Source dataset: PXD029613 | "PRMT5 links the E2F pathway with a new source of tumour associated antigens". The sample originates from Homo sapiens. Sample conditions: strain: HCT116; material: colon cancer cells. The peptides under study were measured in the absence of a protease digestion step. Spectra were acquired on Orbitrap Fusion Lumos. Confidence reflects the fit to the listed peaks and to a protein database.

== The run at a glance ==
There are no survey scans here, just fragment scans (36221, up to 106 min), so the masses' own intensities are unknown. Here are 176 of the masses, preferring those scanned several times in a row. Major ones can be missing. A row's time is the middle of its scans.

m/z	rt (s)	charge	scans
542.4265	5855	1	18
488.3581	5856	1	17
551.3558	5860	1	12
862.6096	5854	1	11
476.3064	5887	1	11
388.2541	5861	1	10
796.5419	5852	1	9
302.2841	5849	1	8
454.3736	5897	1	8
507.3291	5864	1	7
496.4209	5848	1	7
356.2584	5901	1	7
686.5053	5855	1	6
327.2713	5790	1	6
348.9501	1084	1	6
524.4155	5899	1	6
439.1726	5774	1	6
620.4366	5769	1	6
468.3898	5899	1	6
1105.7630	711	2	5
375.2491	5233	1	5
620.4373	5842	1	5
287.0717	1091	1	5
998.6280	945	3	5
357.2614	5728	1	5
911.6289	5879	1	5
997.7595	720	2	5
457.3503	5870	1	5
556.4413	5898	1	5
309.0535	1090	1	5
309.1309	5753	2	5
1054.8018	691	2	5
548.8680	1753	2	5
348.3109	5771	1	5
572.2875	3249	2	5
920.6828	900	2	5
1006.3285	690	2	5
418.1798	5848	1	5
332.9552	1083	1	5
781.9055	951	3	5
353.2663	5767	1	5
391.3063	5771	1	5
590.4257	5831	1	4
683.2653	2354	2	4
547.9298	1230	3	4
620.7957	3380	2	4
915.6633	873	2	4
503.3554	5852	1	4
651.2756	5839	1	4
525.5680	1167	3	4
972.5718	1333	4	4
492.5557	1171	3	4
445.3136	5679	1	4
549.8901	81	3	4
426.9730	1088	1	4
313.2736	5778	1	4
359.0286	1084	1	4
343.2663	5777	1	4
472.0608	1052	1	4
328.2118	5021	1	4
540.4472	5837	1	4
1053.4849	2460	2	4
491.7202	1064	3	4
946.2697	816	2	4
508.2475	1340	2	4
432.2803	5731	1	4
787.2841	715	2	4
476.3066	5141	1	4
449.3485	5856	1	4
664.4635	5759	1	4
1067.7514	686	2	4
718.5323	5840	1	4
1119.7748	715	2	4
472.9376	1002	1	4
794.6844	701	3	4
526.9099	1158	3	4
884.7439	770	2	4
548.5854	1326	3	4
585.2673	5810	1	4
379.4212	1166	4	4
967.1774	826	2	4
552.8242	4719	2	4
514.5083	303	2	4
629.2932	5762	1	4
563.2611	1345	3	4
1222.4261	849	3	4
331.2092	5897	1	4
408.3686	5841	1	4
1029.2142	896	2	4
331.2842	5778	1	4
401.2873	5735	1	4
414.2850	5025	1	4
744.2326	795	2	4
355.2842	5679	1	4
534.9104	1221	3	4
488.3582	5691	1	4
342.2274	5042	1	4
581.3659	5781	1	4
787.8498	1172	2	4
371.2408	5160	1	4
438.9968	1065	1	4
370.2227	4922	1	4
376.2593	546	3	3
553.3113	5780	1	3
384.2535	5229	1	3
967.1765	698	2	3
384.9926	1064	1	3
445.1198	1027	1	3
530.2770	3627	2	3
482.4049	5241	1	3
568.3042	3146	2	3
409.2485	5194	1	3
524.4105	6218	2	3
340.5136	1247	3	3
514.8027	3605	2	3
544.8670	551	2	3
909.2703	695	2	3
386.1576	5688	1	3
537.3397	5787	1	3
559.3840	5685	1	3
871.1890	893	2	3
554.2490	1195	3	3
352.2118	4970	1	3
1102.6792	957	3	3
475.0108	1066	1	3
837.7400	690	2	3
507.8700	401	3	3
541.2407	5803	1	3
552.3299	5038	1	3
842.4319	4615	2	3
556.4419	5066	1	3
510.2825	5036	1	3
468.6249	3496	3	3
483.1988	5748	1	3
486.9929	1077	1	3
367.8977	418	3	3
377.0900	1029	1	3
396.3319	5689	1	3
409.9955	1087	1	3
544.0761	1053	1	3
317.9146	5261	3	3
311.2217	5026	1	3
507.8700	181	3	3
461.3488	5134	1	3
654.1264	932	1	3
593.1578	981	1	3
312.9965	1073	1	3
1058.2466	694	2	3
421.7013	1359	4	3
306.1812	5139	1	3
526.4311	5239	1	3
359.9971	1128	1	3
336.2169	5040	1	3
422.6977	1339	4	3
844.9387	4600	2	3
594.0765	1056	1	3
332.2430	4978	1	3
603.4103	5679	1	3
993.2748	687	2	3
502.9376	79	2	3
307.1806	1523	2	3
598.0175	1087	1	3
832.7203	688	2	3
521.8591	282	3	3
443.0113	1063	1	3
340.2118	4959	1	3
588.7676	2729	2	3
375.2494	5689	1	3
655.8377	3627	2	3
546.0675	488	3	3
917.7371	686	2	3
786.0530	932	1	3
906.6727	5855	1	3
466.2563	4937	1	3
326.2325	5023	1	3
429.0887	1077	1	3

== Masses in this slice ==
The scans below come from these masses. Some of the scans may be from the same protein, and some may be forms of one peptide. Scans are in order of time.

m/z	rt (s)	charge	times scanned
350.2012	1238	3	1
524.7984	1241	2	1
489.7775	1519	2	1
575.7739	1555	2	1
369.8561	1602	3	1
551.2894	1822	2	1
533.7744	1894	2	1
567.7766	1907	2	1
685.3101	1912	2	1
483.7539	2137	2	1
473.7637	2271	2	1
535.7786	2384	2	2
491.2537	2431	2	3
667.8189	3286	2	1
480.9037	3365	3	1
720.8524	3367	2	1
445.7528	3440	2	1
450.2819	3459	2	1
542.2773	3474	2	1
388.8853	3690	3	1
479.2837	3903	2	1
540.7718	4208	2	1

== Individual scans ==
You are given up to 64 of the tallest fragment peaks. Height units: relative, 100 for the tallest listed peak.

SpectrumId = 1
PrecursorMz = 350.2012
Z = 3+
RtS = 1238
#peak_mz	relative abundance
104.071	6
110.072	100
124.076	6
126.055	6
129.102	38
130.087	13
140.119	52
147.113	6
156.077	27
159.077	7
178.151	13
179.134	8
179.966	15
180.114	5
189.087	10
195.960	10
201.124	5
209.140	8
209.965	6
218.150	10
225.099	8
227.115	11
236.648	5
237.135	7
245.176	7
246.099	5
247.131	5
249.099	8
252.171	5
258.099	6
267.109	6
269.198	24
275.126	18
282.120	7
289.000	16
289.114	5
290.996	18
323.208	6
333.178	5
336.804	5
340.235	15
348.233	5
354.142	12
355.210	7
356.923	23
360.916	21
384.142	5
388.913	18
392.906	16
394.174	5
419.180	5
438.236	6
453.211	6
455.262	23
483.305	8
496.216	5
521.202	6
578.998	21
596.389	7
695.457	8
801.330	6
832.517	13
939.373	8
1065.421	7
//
What each peak is: y1 (156.077) | y2 (227.115) | y3 (355.210) | y4 (483.305) | y5 (596.389) | y6 (695.457) | y6 2+ (348.233) | y7 (832.517) | b3 (354.142) | b4 (453.211) | a2 (189.087) | immonium H (110.072)
Shortlist:
#1 SEHVLKKAH [high, 99%]
From: Vam6/Vps39-like protein (VPS39, Q96JC1)

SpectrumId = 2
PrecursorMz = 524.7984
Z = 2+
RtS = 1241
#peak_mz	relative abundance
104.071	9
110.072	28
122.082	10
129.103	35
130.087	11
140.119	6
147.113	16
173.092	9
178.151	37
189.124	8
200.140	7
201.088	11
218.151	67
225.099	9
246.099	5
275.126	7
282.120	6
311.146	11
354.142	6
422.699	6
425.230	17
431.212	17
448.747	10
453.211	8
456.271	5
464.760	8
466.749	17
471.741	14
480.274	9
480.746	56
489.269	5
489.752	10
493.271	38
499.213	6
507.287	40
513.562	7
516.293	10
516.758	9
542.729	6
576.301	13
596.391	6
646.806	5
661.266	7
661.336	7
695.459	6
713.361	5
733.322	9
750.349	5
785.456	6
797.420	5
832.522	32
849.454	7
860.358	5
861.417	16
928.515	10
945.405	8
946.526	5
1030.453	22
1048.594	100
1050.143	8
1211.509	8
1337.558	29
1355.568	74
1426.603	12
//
The same neutral mass as scan 1, in a different charge state and at about the same time. The peaks in common include that scan's b3, b4, y5, y6 and y7.
What each peak is: y5 (596.391) | y6 (695.459) | y7 (832.522) | b3 (354.142) | b4 (453.211) | p-NH3 2+ (516.293) | p (1048.594) | immonium H (110.072)
Shortlist:
#1 SEHVLKKAH [fairly high, 85%]
#2 something unlisted [very low, 15%]
From: Vam6/Vps39-like protein (VPS39, Q96JC1)

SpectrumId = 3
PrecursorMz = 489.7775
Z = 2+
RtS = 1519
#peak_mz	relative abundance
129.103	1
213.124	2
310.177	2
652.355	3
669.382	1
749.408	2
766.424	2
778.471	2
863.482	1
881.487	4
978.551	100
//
What each peak is: y2 (213.124) | y3 (310.177) | y7 (778.471) | b6 (669.382) | b8 (863.482) | b6-NH3 (652.355) | b7-NH3 (749.408) | p (978.551)
Shortlist:
#1 AERGRVPPP [fairly high, 90%]
From: Suppressor APC domain-containing protein 2 (SAPCD2, Q86UD0)

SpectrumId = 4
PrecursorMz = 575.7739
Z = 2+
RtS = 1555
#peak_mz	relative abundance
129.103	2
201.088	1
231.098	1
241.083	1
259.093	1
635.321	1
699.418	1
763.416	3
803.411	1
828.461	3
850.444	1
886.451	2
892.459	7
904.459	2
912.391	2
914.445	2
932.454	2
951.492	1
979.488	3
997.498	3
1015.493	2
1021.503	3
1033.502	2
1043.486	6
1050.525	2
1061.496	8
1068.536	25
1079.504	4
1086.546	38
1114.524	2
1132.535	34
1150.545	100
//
What each peak is: y5 (635.321) | y6 (763.416) | y7 (892.459) | y8 (1021.503) | b2 (259.093) | b7 (932.454) | b8 (1061.496) | y2-H2O (201.088) | y6-CH4SO (699.418) | y7-CH4SO (828.461) | b2-H2O (241.083) | b7-H2O (914.445) | b8-CH4SO (997.498) | b8-H2O (1043.486) | a2 (231.098) | a7 (904.459) | a8 (1033.502) | p (1150.545)
Shortlist:
#1 EEEKRM[Oxidation]LEA [fairly high, 90%]
From: Mitotic spindle assembly checkpoint protein MAD1 (MAD1L1, Q9Y6D9)

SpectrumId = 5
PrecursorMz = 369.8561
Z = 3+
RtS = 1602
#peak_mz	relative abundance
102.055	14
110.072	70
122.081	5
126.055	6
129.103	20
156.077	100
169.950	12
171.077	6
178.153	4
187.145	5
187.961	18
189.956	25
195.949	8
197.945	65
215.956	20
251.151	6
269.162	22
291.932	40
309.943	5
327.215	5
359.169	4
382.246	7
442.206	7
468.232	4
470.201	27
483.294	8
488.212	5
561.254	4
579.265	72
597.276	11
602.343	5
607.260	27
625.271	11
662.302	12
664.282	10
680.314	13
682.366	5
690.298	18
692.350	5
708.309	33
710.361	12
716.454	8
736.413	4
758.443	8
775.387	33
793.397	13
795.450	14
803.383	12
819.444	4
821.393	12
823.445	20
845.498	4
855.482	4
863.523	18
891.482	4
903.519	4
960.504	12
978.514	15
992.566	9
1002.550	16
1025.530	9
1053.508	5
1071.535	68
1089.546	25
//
What each peak is: y1 (156.077) | y2 (269.162) | y3 (382.246) | y4 (483.294) | y7 (891.482) | y8 (978.514) | b4 (488.212) | b5 (625.271) | y2-H2O (251.151) | y5-H2O (602.343) | y6-H2O (758.443) | y8-H2O (960.504) | b4-H2O (470.201) | b5-H2O (607.260) | b6-H2O (708.309) | b7-H2O (821.393) | b8-NH3 2+ (468.232) | a1 (102.055) | a5 (597.276) | internal SDR (359.169) | immonium H (110.072)
Shortlist:
#1 ESDRHTLLH [high, 99%]
From: Translocation protein SEC63 homolog (SEC63, Q9UGP8)

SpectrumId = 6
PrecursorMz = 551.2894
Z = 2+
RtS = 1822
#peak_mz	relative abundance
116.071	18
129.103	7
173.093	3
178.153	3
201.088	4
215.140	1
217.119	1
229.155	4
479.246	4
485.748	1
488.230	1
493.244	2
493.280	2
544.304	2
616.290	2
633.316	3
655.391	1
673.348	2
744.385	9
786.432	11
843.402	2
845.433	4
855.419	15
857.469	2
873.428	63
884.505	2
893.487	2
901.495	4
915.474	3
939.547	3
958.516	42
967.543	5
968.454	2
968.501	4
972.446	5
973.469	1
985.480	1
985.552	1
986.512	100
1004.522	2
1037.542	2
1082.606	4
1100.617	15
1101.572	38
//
What each peak is: y1 (116.071) | y2 (229.155) | y7 (901.495) | b2 (201.088) | b4 (488.230) | b5 (616.290) | b6 (744.385) | b7 (873.428) | b8 (986.512) | b7-H2O (855.419) | b8-H2O (968.501) | a2 (173.093) | a7 (845.433) | a8 (958.516) | p (1101.572) | internal MRQK (544.304)
Shortlist:
#1 AEMRQKEIP [high, 99%]
From: DNA (cytosine-5)-methyltransferase 1 (DNMT1, P26358)

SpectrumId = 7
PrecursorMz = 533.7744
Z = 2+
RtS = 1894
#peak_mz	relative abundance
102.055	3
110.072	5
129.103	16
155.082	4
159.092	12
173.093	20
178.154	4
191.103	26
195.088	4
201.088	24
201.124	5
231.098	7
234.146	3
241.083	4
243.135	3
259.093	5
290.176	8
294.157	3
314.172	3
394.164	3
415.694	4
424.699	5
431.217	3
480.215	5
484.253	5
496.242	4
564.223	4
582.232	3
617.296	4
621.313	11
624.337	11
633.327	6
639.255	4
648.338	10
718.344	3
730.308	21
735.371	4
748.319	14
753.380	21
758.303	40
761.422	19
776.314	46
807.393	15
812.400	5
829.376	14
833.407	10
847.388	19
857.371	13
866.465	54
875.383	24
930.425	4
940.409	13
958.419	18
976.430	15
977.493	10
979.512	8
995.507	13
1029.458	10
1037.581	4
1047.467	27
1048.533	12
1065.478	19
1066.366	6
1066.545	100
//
What each peak is: y2 (234.146) | y4 (496.242) | y5 (624.337) | y6 (753.380) | y7 (866.465) | y8 (995.507) | b2 (201.088) | b3 (314.172) | b7 (833.407) | y6-H2O (735.371) | y8-H2O (977.493) | a2 (173.093) | p (1066.545) | immonium E (102.055)
Shortlist:
#1 AEIEKFDKS [high, 99%]
From: Thymosin beta-4 (TMSB4X, P62328) (or a close relative)

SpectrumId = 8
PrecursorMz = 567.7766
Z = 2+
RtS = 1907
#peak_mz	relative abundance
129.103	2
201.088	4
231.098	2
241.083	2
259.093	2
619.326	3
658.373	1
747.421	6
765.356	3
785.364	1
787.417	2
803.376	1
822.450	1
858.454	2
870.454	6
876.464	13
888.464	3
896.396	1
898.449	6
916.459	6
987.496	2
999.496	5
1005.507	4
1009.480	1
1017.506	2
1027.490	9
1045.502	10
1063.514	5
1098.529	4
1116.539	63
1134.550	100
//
Relative to scan 4, the neutral mass is about 15.99 Da lighter. Recurring here: that scan's b2. Moved by the same mass: that scan's b7 to 916.459, b8 to 1045.502, y5 to 619.326, y6 to 747.421, y7 to 876.464.
What each peak is: y5 (619.326) | y6 (747.421) | y7 (876.464) | y8 (1005.507) | b2 (259.093) | b6 (803.376) | b7 (916.459) | b8 (1045.502) | y2-H2O (201.088) | y7-H2O (858.454) | y8-H2O (987.496) | b2-H2O (241.083) | b6-H2O (785.364) | b7-H2O (898.449) | b8-H2O (1027.490) | a2 (231.098) | a7 (888.464) | a8 (1017.506) | p (1134.550)
Shortlist:
#1 EEEKRMLEA [high, 99%]
From: Mitotic spindle assembly checkpoint protein MAD1 (MAD1L1, Q9Y6D9)

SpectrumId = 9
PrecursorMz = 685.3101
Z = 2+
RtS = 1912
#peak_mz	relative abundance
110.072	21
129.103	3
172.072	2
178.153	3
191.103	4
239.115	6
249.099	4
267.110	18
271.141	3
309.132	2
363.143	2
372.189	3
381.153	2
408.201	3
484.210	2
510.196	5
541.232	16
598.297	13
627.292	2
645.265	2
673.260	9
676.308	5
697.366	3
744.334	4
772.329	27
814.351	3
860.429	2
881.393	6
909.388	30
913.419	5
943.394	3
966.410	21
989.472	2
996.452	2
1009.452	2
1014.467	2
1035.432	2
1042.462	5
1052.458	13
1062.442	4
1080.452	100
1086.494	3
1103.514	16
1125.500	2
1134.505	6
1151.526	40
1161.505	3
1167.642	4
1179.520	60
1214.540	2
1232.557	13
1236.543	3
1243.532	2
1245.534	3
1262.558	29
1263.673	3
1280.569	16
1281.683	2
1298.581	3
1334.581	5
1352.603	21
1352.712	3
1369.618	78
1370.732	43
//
What each peak is: y2 (191.103) | y6 (598.297) | y7 (697.366) | y8 (860.429) | y9 (989.472) | y10 (1103.514) | y11 (1232.557) | b2 (267.110) | b3 (381.153) | b4 (510.196) | b5 (673.260) | b6 (772.329) | b7 (909.388) | b8 (966.410) | b9 (1080.452) | b10 (1179.520) | b11 (1280.569) | y10-NH3 (1086.494) | y11-H2O (1214.540) | b2-H2O (249.099) | b3-H2O (363.143) | b9-H2O (1062.442) | b10-H2O (1161.505) | b11-H2O (1262.558) | a2 (239.115) | a5 (645.265) | a6 (744.334) | a7 (881.393) | a9 (1052.458) | a10 (1151.526) | p-H2O 2+ (676.308) | p (1369.618) | internal GN (172.072) | internal GNV (271.141) | internal HGN (309.132) | internal GNVT (372.189) | internal VHGN (408.201) | immonium H (110.072)
Shortlist:
#1 HENEYVHGNVTA [high, 99%]
From: Serine/threonine-protein kinase VRK3 (VRK3, Q8IV63)

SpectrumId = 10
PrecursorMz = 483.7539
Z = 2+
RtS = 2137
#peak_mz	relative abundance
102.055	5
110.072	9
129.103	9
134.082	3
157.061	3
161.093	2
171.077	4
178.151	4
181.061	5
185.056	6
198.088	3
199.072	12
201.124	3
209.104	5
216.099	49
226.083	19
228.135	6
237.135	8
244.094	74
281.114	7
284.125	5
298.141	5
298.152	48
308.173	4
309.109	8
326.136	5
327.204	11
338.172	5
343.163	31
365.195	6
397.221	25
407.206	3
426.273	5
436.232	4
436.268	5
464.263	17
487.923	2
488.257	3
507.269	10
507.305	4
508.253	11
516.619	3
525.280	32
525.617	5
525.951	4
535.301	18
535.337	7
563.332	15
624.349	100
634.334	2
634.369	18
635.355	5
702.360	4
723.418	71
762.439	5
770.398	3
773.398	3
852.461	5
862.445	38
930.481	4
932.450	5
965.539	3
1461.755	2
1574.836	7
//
What each peak is: y2 (161.093) | y3 (298.152) | y4 (397.221) | y5 (525.280) | y6 (624.349) | y7 (723.418) | y8 (852.461) | b2 (244.094) | b3 (343.163) | y5-NH3 (508.253) | b2-H2O (226.083) | b3-NH3 (326.136) | a2 (216.099) | internal HA (209.104) | internal VQ (228.135) | internal VH (237.135) | internal VHA (308.173) | internal VVQ (327.204) | internal QVH (365.195) | internal VVQV (426.273) | internal QVHA (436.232) | internal VQVH (464.263) | immonium E (102.055) | immonium H (110.072)
Shortlist:
#1 NEVVQVHAA [high, 99%]
From: Zinc finger protein 217 (ZNF217, O75362)

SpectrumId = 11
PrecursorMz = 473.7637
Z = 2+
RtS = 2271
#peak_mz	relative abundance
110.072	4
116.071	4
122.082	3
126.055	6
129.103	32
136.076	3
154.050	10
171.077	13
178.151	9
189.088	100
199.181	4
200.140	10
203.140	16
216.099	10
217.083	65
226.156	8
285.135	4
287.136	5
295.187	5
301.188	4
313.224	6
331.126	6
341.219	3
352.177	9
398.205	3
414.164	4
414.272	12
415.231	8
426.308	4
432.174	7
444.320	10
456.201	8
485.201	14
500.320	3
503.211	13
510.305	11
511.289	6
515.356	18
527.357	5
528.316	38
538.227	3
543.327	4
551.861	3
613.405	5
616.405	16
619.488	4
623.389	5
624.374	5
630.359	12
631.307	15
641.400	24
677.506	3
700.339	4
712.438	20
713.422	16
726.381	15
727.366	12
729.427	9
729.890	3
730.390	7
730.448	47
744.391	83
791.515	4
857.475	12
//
What each peak is: y2 (203.140) | y4 (444.320) | y5 (515.356) | y6 (616.405) | y7 (730.448) | b2 (217.083) | b3 (331.126) | b4 (432.174) | b5 (503.211) | b6 (631.307) | b7 (744.391) | b8 (857.475) | y4-H2O (426.308) | y7-H2O (712.438) | y7-NH3 (713.422) | b4-H2O (414.164) | b5-H2O (485.201) | b7-H2O (726.381) | b7-NH3 (727.366) | a2 (189.088) | internal AK (200.140) | internal NT (216.099) | internal NTA (287.136) | internal TAK (301.188) | internal AKI (313.224) | internal TAKI (414.272) | internal NTAK (415.231)
Shortlist:
#1 SENTAKILA [high, 99%]
From: Aldehyde dehydrogenase family 3 member A2 (ALDH3A2, P51648)

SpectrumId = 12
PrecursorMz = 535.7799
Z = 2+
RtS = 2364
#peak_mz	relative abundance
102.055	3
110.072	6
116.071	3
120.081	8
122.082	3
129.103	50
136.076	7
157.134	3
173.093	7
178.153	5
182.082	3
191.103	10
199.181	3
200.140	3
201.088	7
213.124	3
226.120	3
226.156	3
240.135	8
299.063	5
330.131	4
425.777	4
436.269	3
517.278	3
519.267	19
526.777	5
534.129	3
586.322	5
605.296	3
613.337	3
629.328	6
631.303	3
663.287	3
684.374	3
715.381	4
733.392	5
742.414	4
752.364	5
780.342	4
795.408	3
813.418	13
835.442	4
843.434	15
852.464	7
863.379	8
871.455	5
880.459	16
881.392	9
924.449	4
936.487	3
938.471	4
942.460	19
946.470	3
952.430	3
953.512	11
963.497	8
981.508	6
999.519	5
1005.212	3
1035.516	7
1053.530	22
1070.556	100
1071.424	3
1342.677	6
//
What each peak is: y2 (191.103) | y5 (613.337) | y6 (684.374) | y7 (813.418) | y8 (942.460) | b5 (586.322) | b6 (733.392) | b7 (880.459) | b8 (981.508) | y2-H2O (173.093) | y7-H2O (795.408) | y8-H2O (924.449) | b2-H2O (240.135) | b6-H2O (715.381) | b8-H2O (963.497) | a7 (852.464) | a8 (953.512) | p-H2O 2+ (526.777) | p (1070.556) | internal EEA (330.131) | immonium E (102.055) | immonium F (120.081)
Shortlist:
#1 KEEAKFFTA [high, 99%]
From: Glutamine--tRNA ligase (QARS1, P47897)

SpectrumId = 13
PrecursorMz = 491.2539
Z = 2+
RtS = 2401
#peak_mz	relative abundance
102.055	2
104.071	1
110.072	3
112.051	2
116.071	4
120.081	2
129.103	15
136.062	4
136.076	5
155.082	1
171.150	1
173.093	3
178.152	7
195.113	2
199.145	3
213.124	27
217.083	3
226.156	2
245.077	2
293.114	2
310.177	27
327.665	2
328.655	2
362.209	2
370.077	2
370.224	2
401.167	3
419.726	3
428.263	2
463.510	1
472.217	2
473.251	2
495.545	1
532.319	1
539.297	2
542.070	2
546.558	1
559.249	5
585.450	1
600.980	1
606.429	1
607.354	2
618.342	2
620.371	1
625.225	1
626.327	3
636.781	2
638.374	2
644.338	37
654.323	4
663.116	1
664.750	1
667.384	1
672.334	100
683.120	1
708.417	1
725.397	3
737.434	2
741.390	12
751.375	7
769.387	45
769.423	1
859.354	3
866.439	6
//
What each peak is: y1 (116.071) | y2 (213.124) | y3 (310.177) | y7 (737.434) | b2 (245.077) | b4 (472.217) | b5 (559.249) | b6 (672.334) | b7 (769.387) | b8 (866.439) | y2-H2O (195.113) | b6-H2O (654.323) | b6-H2O 2+ (327.665) | b7-H2O (751.375) | a2 (217.083) | a6 (644.338) | a7 (741.390) | internal ARSL (428.263) | immonium E (102.055)
Shortlist:
#1 DEARSLPPP [high, 99%]
From: NADH dehydrogenase [ubiquinone] 1 subunit C2 (NDUFC2, O95298) (or a close relative)

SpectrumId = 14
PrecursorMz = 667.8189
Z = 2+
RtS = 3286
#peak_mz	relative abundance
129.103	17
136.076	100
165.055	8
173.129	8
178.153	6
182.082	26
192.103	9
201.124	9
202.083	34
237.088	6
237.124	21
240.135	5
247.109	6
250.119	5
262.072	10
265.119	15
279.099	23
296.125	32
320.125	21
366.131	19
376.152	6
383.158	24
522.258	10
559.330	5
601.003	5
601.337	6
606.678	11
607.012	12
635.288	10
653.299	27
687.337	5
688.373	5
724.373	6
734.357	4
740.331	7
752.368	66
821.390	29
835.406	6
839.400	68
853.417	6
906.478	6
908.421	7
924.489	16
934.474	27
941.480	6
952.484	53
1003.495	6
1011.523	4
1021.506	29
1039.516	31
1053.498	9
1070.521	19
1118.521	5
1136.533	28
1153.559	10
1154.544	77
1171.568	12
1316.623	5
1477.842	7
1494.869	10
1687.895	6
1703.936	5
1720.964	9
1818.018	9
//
What each peak is: y1 (182.082) | y2 (296.125) | y3 (383.158) | y8 (941.480) | y9 (1070.521) | y10 (1171.568) | b2 (265.119) | b4 (522.258) | b5 (653.299) | b6 (752.368) | b7 (839.400) | b8 (952.484) | b9 (1039.516) | b10 (1153.559) | y2-NH3 (279.099) | y3-NH3 (366.131) | y9-NH3 (1053.498) | y10-NH3 (1154.544) | b2-H2O (247.109) | b3-H2O (376.152) | b5-H2O (635.288) | b6-H2O (734.357) | b7-H2O (821.390) | b8-H2O (934.474) | b9-H2O (1021.506) | b10-NH3 (1136.533) | a2 (237.124) | a6 (724.373) | a8 (924.489) | a9 (1011.523) | internal SI-CO (173.129) | internal SI (201.124) | internal SN (202.083) | immonium Y (136.076)
Shortlist:
#1 YTEKMVSISNY [high, 99%]
From: Ribosomal RNA small subunit methyltransferase NEP1 (EMG1, Q92979)

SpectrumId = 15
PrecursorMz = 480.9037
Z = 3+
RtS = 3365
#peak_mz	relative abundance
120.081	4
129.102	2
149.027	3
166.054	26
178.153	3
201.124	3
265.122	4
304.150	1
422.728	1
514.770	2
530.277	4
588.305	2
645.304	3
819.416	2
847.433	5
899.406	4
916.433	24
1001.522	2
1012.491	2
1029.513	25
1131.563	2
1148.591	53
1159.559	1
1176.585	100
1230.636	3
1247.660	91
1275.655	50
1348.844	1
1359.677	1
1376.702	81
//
What each peak is: y1 (166.054) | y2 (265.122) | b4 (530.277) | b5 (645.304) | b7 (916.433) | b8 (1029.513) | b9 (1176.585) | b10 (1275.655) | y2-CH4SO (201.124) | y7-CH4SO (847.433) | b7-NH3 (899.406) | b8-NH3 (1012.491) | b9-NH3 (1159.559) | a8 (1001.522) | a9 (1148.591) | a10 (1247.660) | immonium F (120.081)
Shortlist:
#1 RMLEDRDLFVM[Oxidation] [high, 99%]
From: Eukaryotic translation initiation factor 3 subunit A (EIF3A, Q14152)

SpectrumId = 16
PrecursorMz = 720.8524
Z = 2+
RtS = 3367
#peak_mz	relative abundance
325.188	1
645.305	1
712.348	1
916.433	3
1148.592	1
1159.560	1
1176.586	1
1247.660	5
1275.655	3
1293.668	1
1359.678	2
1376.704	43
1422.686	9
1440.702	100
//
The same neutral mass as scan 15, in a different charge state and at about the same time. The peaks in common include that scan's b5, b7, b9 and b10.
What each peak is: b5 (645.305) | b7 (916.433) | b9 (1176.586) | b10 (1275.655) | b9-NH3 (1159.560) | a9 (1148.592) | a10 (1247.660) | p-NH3 2+ (712.348) | p (1440.702)
Shortlist:
#1 RMLEDRDLFVM[Oxidation] [fairly high, 90%]
From: Eukaryotic translation initiation factor 3 subunit A (EIF3A, Q14152)

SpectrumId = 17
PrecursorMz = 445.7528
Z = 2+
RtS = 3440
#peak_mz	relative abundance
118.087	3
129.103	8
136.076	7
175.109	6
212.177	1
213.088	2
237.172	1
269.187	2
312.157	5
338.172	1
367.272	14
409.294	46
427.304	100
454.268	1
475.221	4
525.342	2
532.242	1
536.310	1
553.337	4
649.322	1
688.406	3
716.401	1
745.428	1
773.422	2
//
What each peak is: y1 (118.087) | y2 (175.109) | y3 (338.172) | y6 (649.322) | b4 (454.268) | b5 (553.337) | b6 (716.401) | b7 (773.422) | b5-NH3 (536.310) | a5 (525.342) | a6 (688.406) | a7 (745.428) | immonium Y (136.076)
Shortlist:
#1 KLPDVYGV [fairly high, 90%]
From: Dolichyl-diphosphooligosaccharide--protein glycosyltransferase 48 kDa subunit (DDOST, P39656)

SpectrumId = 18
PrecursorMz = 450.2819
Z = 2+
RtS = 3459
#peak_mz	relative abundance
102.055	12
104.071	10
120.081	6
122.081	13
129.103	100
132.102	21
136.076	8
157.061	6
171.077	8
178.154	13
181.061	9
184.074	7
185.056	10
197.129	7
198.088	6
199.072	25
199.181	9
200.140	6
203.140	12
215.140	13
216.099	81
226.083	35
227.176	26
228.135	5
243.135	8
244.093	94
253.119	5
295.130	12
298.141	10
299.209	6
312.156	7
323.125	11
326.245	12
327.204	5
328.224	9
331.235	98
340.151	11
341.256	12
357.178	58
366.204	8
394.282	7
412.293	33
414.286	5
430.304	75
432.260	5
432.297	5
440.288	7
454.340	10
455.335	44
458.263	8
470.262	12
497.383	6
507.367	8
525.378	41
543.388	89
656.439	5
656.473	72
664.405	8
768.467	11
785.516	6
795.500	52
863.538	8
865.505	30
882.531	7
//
What each peak is: y1 (132.102) | y2 (203.140) | y3 (331.235) | y4 (430.304) | y5 (543.388) | y6 (656.473) | y7 (785.516) | b2 (244.093) | b3 (357.178) | b4 (470.262) | b7 (768.467) | y4-H2O (412.293) | b2-H2O (226.083) | b3-NH3 (340.151) | a2 (216.099) | internal LL-CO (199.181) | internal KA (200.140) | internal EL-CO (215.140) | internal LL (227.176) | internal EL (243.135) | internal VKA (299.209) | internal LLV (326.245) | internal LVK (341.256) | internal LLVK (454.340) | immonium E (102.055)
Shortlist:
#1 NELLVKAL [high, 99%]
From: Heat shock protein 75 kDa, mitochondrial (TRAP1, Q12931)

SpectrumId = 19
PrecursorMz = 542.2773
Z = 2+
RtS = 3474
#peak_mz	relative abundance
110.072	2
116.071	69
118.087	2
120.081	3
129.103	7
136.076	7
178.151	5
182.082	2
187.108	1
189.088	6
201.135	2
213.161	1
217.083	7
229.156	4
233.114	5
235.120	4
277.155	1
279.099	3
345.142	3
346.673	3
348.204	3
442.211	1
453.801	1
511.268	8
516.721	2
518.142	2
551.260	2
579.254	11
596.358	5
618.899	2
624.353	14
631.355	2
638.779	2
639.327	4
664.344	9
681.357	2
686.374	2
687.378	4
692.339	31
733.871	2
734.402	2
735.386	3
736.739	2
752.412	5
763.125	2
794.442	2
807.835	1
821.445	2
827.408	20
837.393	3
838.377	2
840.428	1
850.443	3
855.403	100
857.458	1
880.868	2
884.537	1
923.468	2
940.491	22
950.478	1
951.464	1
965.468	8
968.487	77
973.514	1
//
What each peak is: y1 (116.071) | y2 (229.156) | b2 (217.083) | b3 (345.142) | b5 (579.254) | b6 (692.339) | b6 2+ (346.673) | b7 (855.403) | b8 (968.487) | y7-NH3 (850.443) | b7-H2O (837.393) | b7-NH3 (838.377) | b8-H2O (950.478) | b8-NH3 (951.464) | a2 (189.088) | a5 (551.260) | a6 (664.344) | a7 (827.408) | a8 (940.491) | internal PH (235.120) | internal IY (277.155) | internal PHI (348.204) | internal PHIY (511.268) | internal PHIYI (624.353) | immonium H (110.072) | immonium Y (136.076)
Shortlist:
#1 SEQPHIYIP [high, 99%]
From: Zinc finger protein 185 (ZNF185, O15231)

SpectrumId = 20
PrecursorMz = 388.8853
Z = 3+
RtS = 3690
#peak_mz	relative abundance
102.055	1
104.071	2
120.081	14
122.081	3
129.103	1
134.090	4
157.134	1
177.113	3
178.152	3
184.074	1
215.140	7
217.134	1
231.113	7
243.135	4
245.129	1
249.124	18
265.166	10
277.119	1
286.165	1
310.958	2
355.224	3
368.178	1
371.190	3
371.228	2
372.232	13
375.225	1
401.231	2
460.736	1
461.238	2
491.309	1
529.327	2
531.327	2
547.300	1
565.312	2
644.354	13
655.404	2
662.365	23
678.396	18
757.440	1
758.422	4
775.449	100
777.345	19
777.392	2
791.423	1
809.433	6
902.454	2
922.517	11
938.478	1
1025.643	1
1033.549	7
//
What each peak is: y3 (375.225) | y4 (531.327) | y5 (678.396) | y6 (775.449) | y7 (922.517) | b2 (243.135) | b8 (1033.549) | y6-H2O (757.440) | y6-NH3 (758.422) | a2 (215.140) | internal FP-CO (217.134) | internal FP (245.129) | internal EF-CO (249.124) | internal EF (277.119) | internal PFR (401.231) | internal PFRK (529.327) | internal FRKD (547.300) | internal PFRKD (644.354) | immonium E (102.055) | immonium F (120.081)
Shortlist:
#1 LEFPFRKDL [high, 99%]
From: mRNA-capping enzyme (RNGTT, O60942)

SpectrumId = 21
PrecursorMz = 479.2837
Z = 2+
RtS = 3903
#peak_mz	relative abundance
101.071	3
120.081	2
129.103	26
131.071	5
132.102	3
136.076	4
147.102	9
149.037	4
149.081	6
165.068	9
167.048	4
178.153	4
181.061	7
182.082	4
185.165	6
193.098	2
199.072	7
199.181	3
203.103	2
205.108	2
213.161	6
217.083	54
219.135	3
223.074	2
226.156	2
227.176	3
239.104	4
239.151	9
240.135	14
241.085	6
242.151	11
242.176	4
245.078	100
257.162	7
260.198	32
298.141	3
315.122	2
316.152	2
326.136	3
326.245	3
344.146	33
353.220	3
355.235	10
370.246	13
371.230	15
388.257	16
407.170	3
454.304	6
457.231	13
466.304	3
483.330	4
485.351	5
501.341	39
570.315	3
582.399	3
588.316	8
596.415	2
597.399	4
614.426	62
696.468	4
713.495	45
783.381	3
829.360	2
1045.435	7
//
What each peak is: y1 (132.102) | y2 (260.198) | y3 (388.257) | y4 (501.341) | y5 (614.426) | y6 (713.495) | b2 (245.078) | b3 (344.146) | b4 (457.231) | b5 (570.315) | y3-H2O (370.246) | y3-NH3 (371.230) | y4-H2O (483.330) | y5-NH3 (597.399) | y6-NH3 (696.468) | b3-H2O (326.136) | a2 (217.083) | a3 (316.152) | internal VL-CO (185.165) | internal LL-CO (199.181) | internal VL (213.161) | internal LL (227.176) | internal LQ (242.151) | internal QK (257.162) | internal VLL (326.245) | internal LLQ (355.235) | internal VLLQ (454.304) | immonium Q (101.071)
Shortlist:
#1 DEVLLQKL [high, 99%]
From: Serine/threonine-protein phosphatase 2A regulatory subunit B'' subunit gamma (PPP2R3C, Q969Q6)

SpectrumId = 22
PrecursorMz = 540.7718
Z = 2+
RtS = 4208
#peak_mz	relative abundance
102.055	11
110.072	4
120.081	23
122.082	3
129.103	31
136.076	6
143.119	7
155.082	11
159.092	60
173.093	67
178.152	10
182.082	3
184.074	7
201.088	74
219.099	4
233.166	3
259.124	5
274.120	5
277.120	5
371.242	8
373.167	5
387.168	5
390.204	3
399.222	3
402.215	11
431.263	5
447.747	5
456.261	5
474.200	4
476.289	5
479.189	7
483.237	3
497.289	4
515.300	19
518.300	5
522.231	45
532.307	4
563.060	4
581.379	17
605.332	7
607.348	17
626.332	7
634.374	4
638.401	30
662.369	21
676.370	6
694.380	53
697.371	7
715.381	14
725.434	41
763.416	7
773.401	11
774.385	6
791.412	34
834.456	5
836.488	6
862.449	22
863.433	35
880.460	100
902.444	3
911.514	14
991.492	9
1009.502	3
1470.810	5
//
What each peak is: y2 (219.099) | y5 (607.348) | y6 (694.380) | y7 (880.460) | y8 (1009.502) | b2 (201.088) | b3 (387.168) | b4 (474.200) | b6 (715.381) | b7 (862.449) | b8 (991.492) | y6-H2O (676.370) | y7-NH3 (863.433) | b6-H2O (697.371) | a2 (173.093) | a7 (834.456) | internal WS (274.120) | internal FE (277.120) | internal LFE (390.204) | internal WSK (402.215) | internal SKLF (476.289) | internal WSKL (515.300) | internal KLFE (518.300) | immonium E (102.055) | immonium F (120.081) | immonium W (159.092)
Shortlist:
#1 AEWSKLFEA [high, 99%]
From: Poly(A) polymerase alpha (PAPOLA, P51003) (or a close relative)

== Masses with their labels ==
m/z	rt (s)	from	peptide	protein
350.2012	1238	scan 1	SEHVLKKAH	VPS39
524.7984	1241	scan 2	SEHVLKKAH	VPS39
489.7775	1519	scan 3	AERGRVPPP	SAPCD2
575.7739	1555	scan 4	EEEKRM[Oxidation]LEA	MAD1L1
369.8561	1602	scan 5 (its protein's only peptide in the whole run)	ESDRHTLLH	SEC63 (rests on one peptide)
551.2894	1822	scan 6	AEMRQKEIP	DNMT1
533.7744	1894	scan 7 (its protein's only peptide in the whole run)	AEIEKFDKS	TMSB4X (or a close relative) (rests on one peptide)
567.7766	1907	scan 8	EEEKRMLEA	MAD1L1
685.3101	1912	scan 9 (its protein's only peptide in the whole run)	HENEYVHGNVTA	VRK3 (rests on one peptide)
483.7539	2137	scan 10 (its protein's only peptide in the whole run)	NEVVQVHAA	ZNF217 (rests on one peptide)
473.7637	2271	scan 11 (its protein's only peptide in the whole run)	SENTAKILA	ALDH3A2 (rests on one peptide)
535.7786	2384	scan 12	KEEAKFFTA	QARS1
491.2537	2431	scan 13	DEARSLPPP	NDUFC2 (or a close relative)
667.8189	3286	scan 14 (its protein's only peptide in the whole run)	YTEKMVSISNY	EMG1 (rests on one peptide)
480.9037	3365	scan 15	RMLEDRDLFVM[Oxidation]	EIF3A
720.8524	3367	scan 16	RMLEDRDLFVM[Oxidation]	EIF3A
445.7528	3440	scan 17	KLPDVYGV	DDOST
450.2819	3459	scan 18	NELLVKAL	TRAP1
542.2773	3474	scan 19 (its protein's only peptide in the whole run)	SEQPHIYIP	ZNF185 (rests on one peptide)
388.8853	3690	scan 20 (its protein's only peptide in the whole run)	LEFPFRKDL	RNGTT (rests on one peptide)
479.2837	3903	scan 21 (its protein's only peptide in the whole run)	DEVLLQKL	PPP2R3C (rests on one peptide)
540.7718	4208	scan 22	AEWSKLFEA	PAPOLA (or a close relative)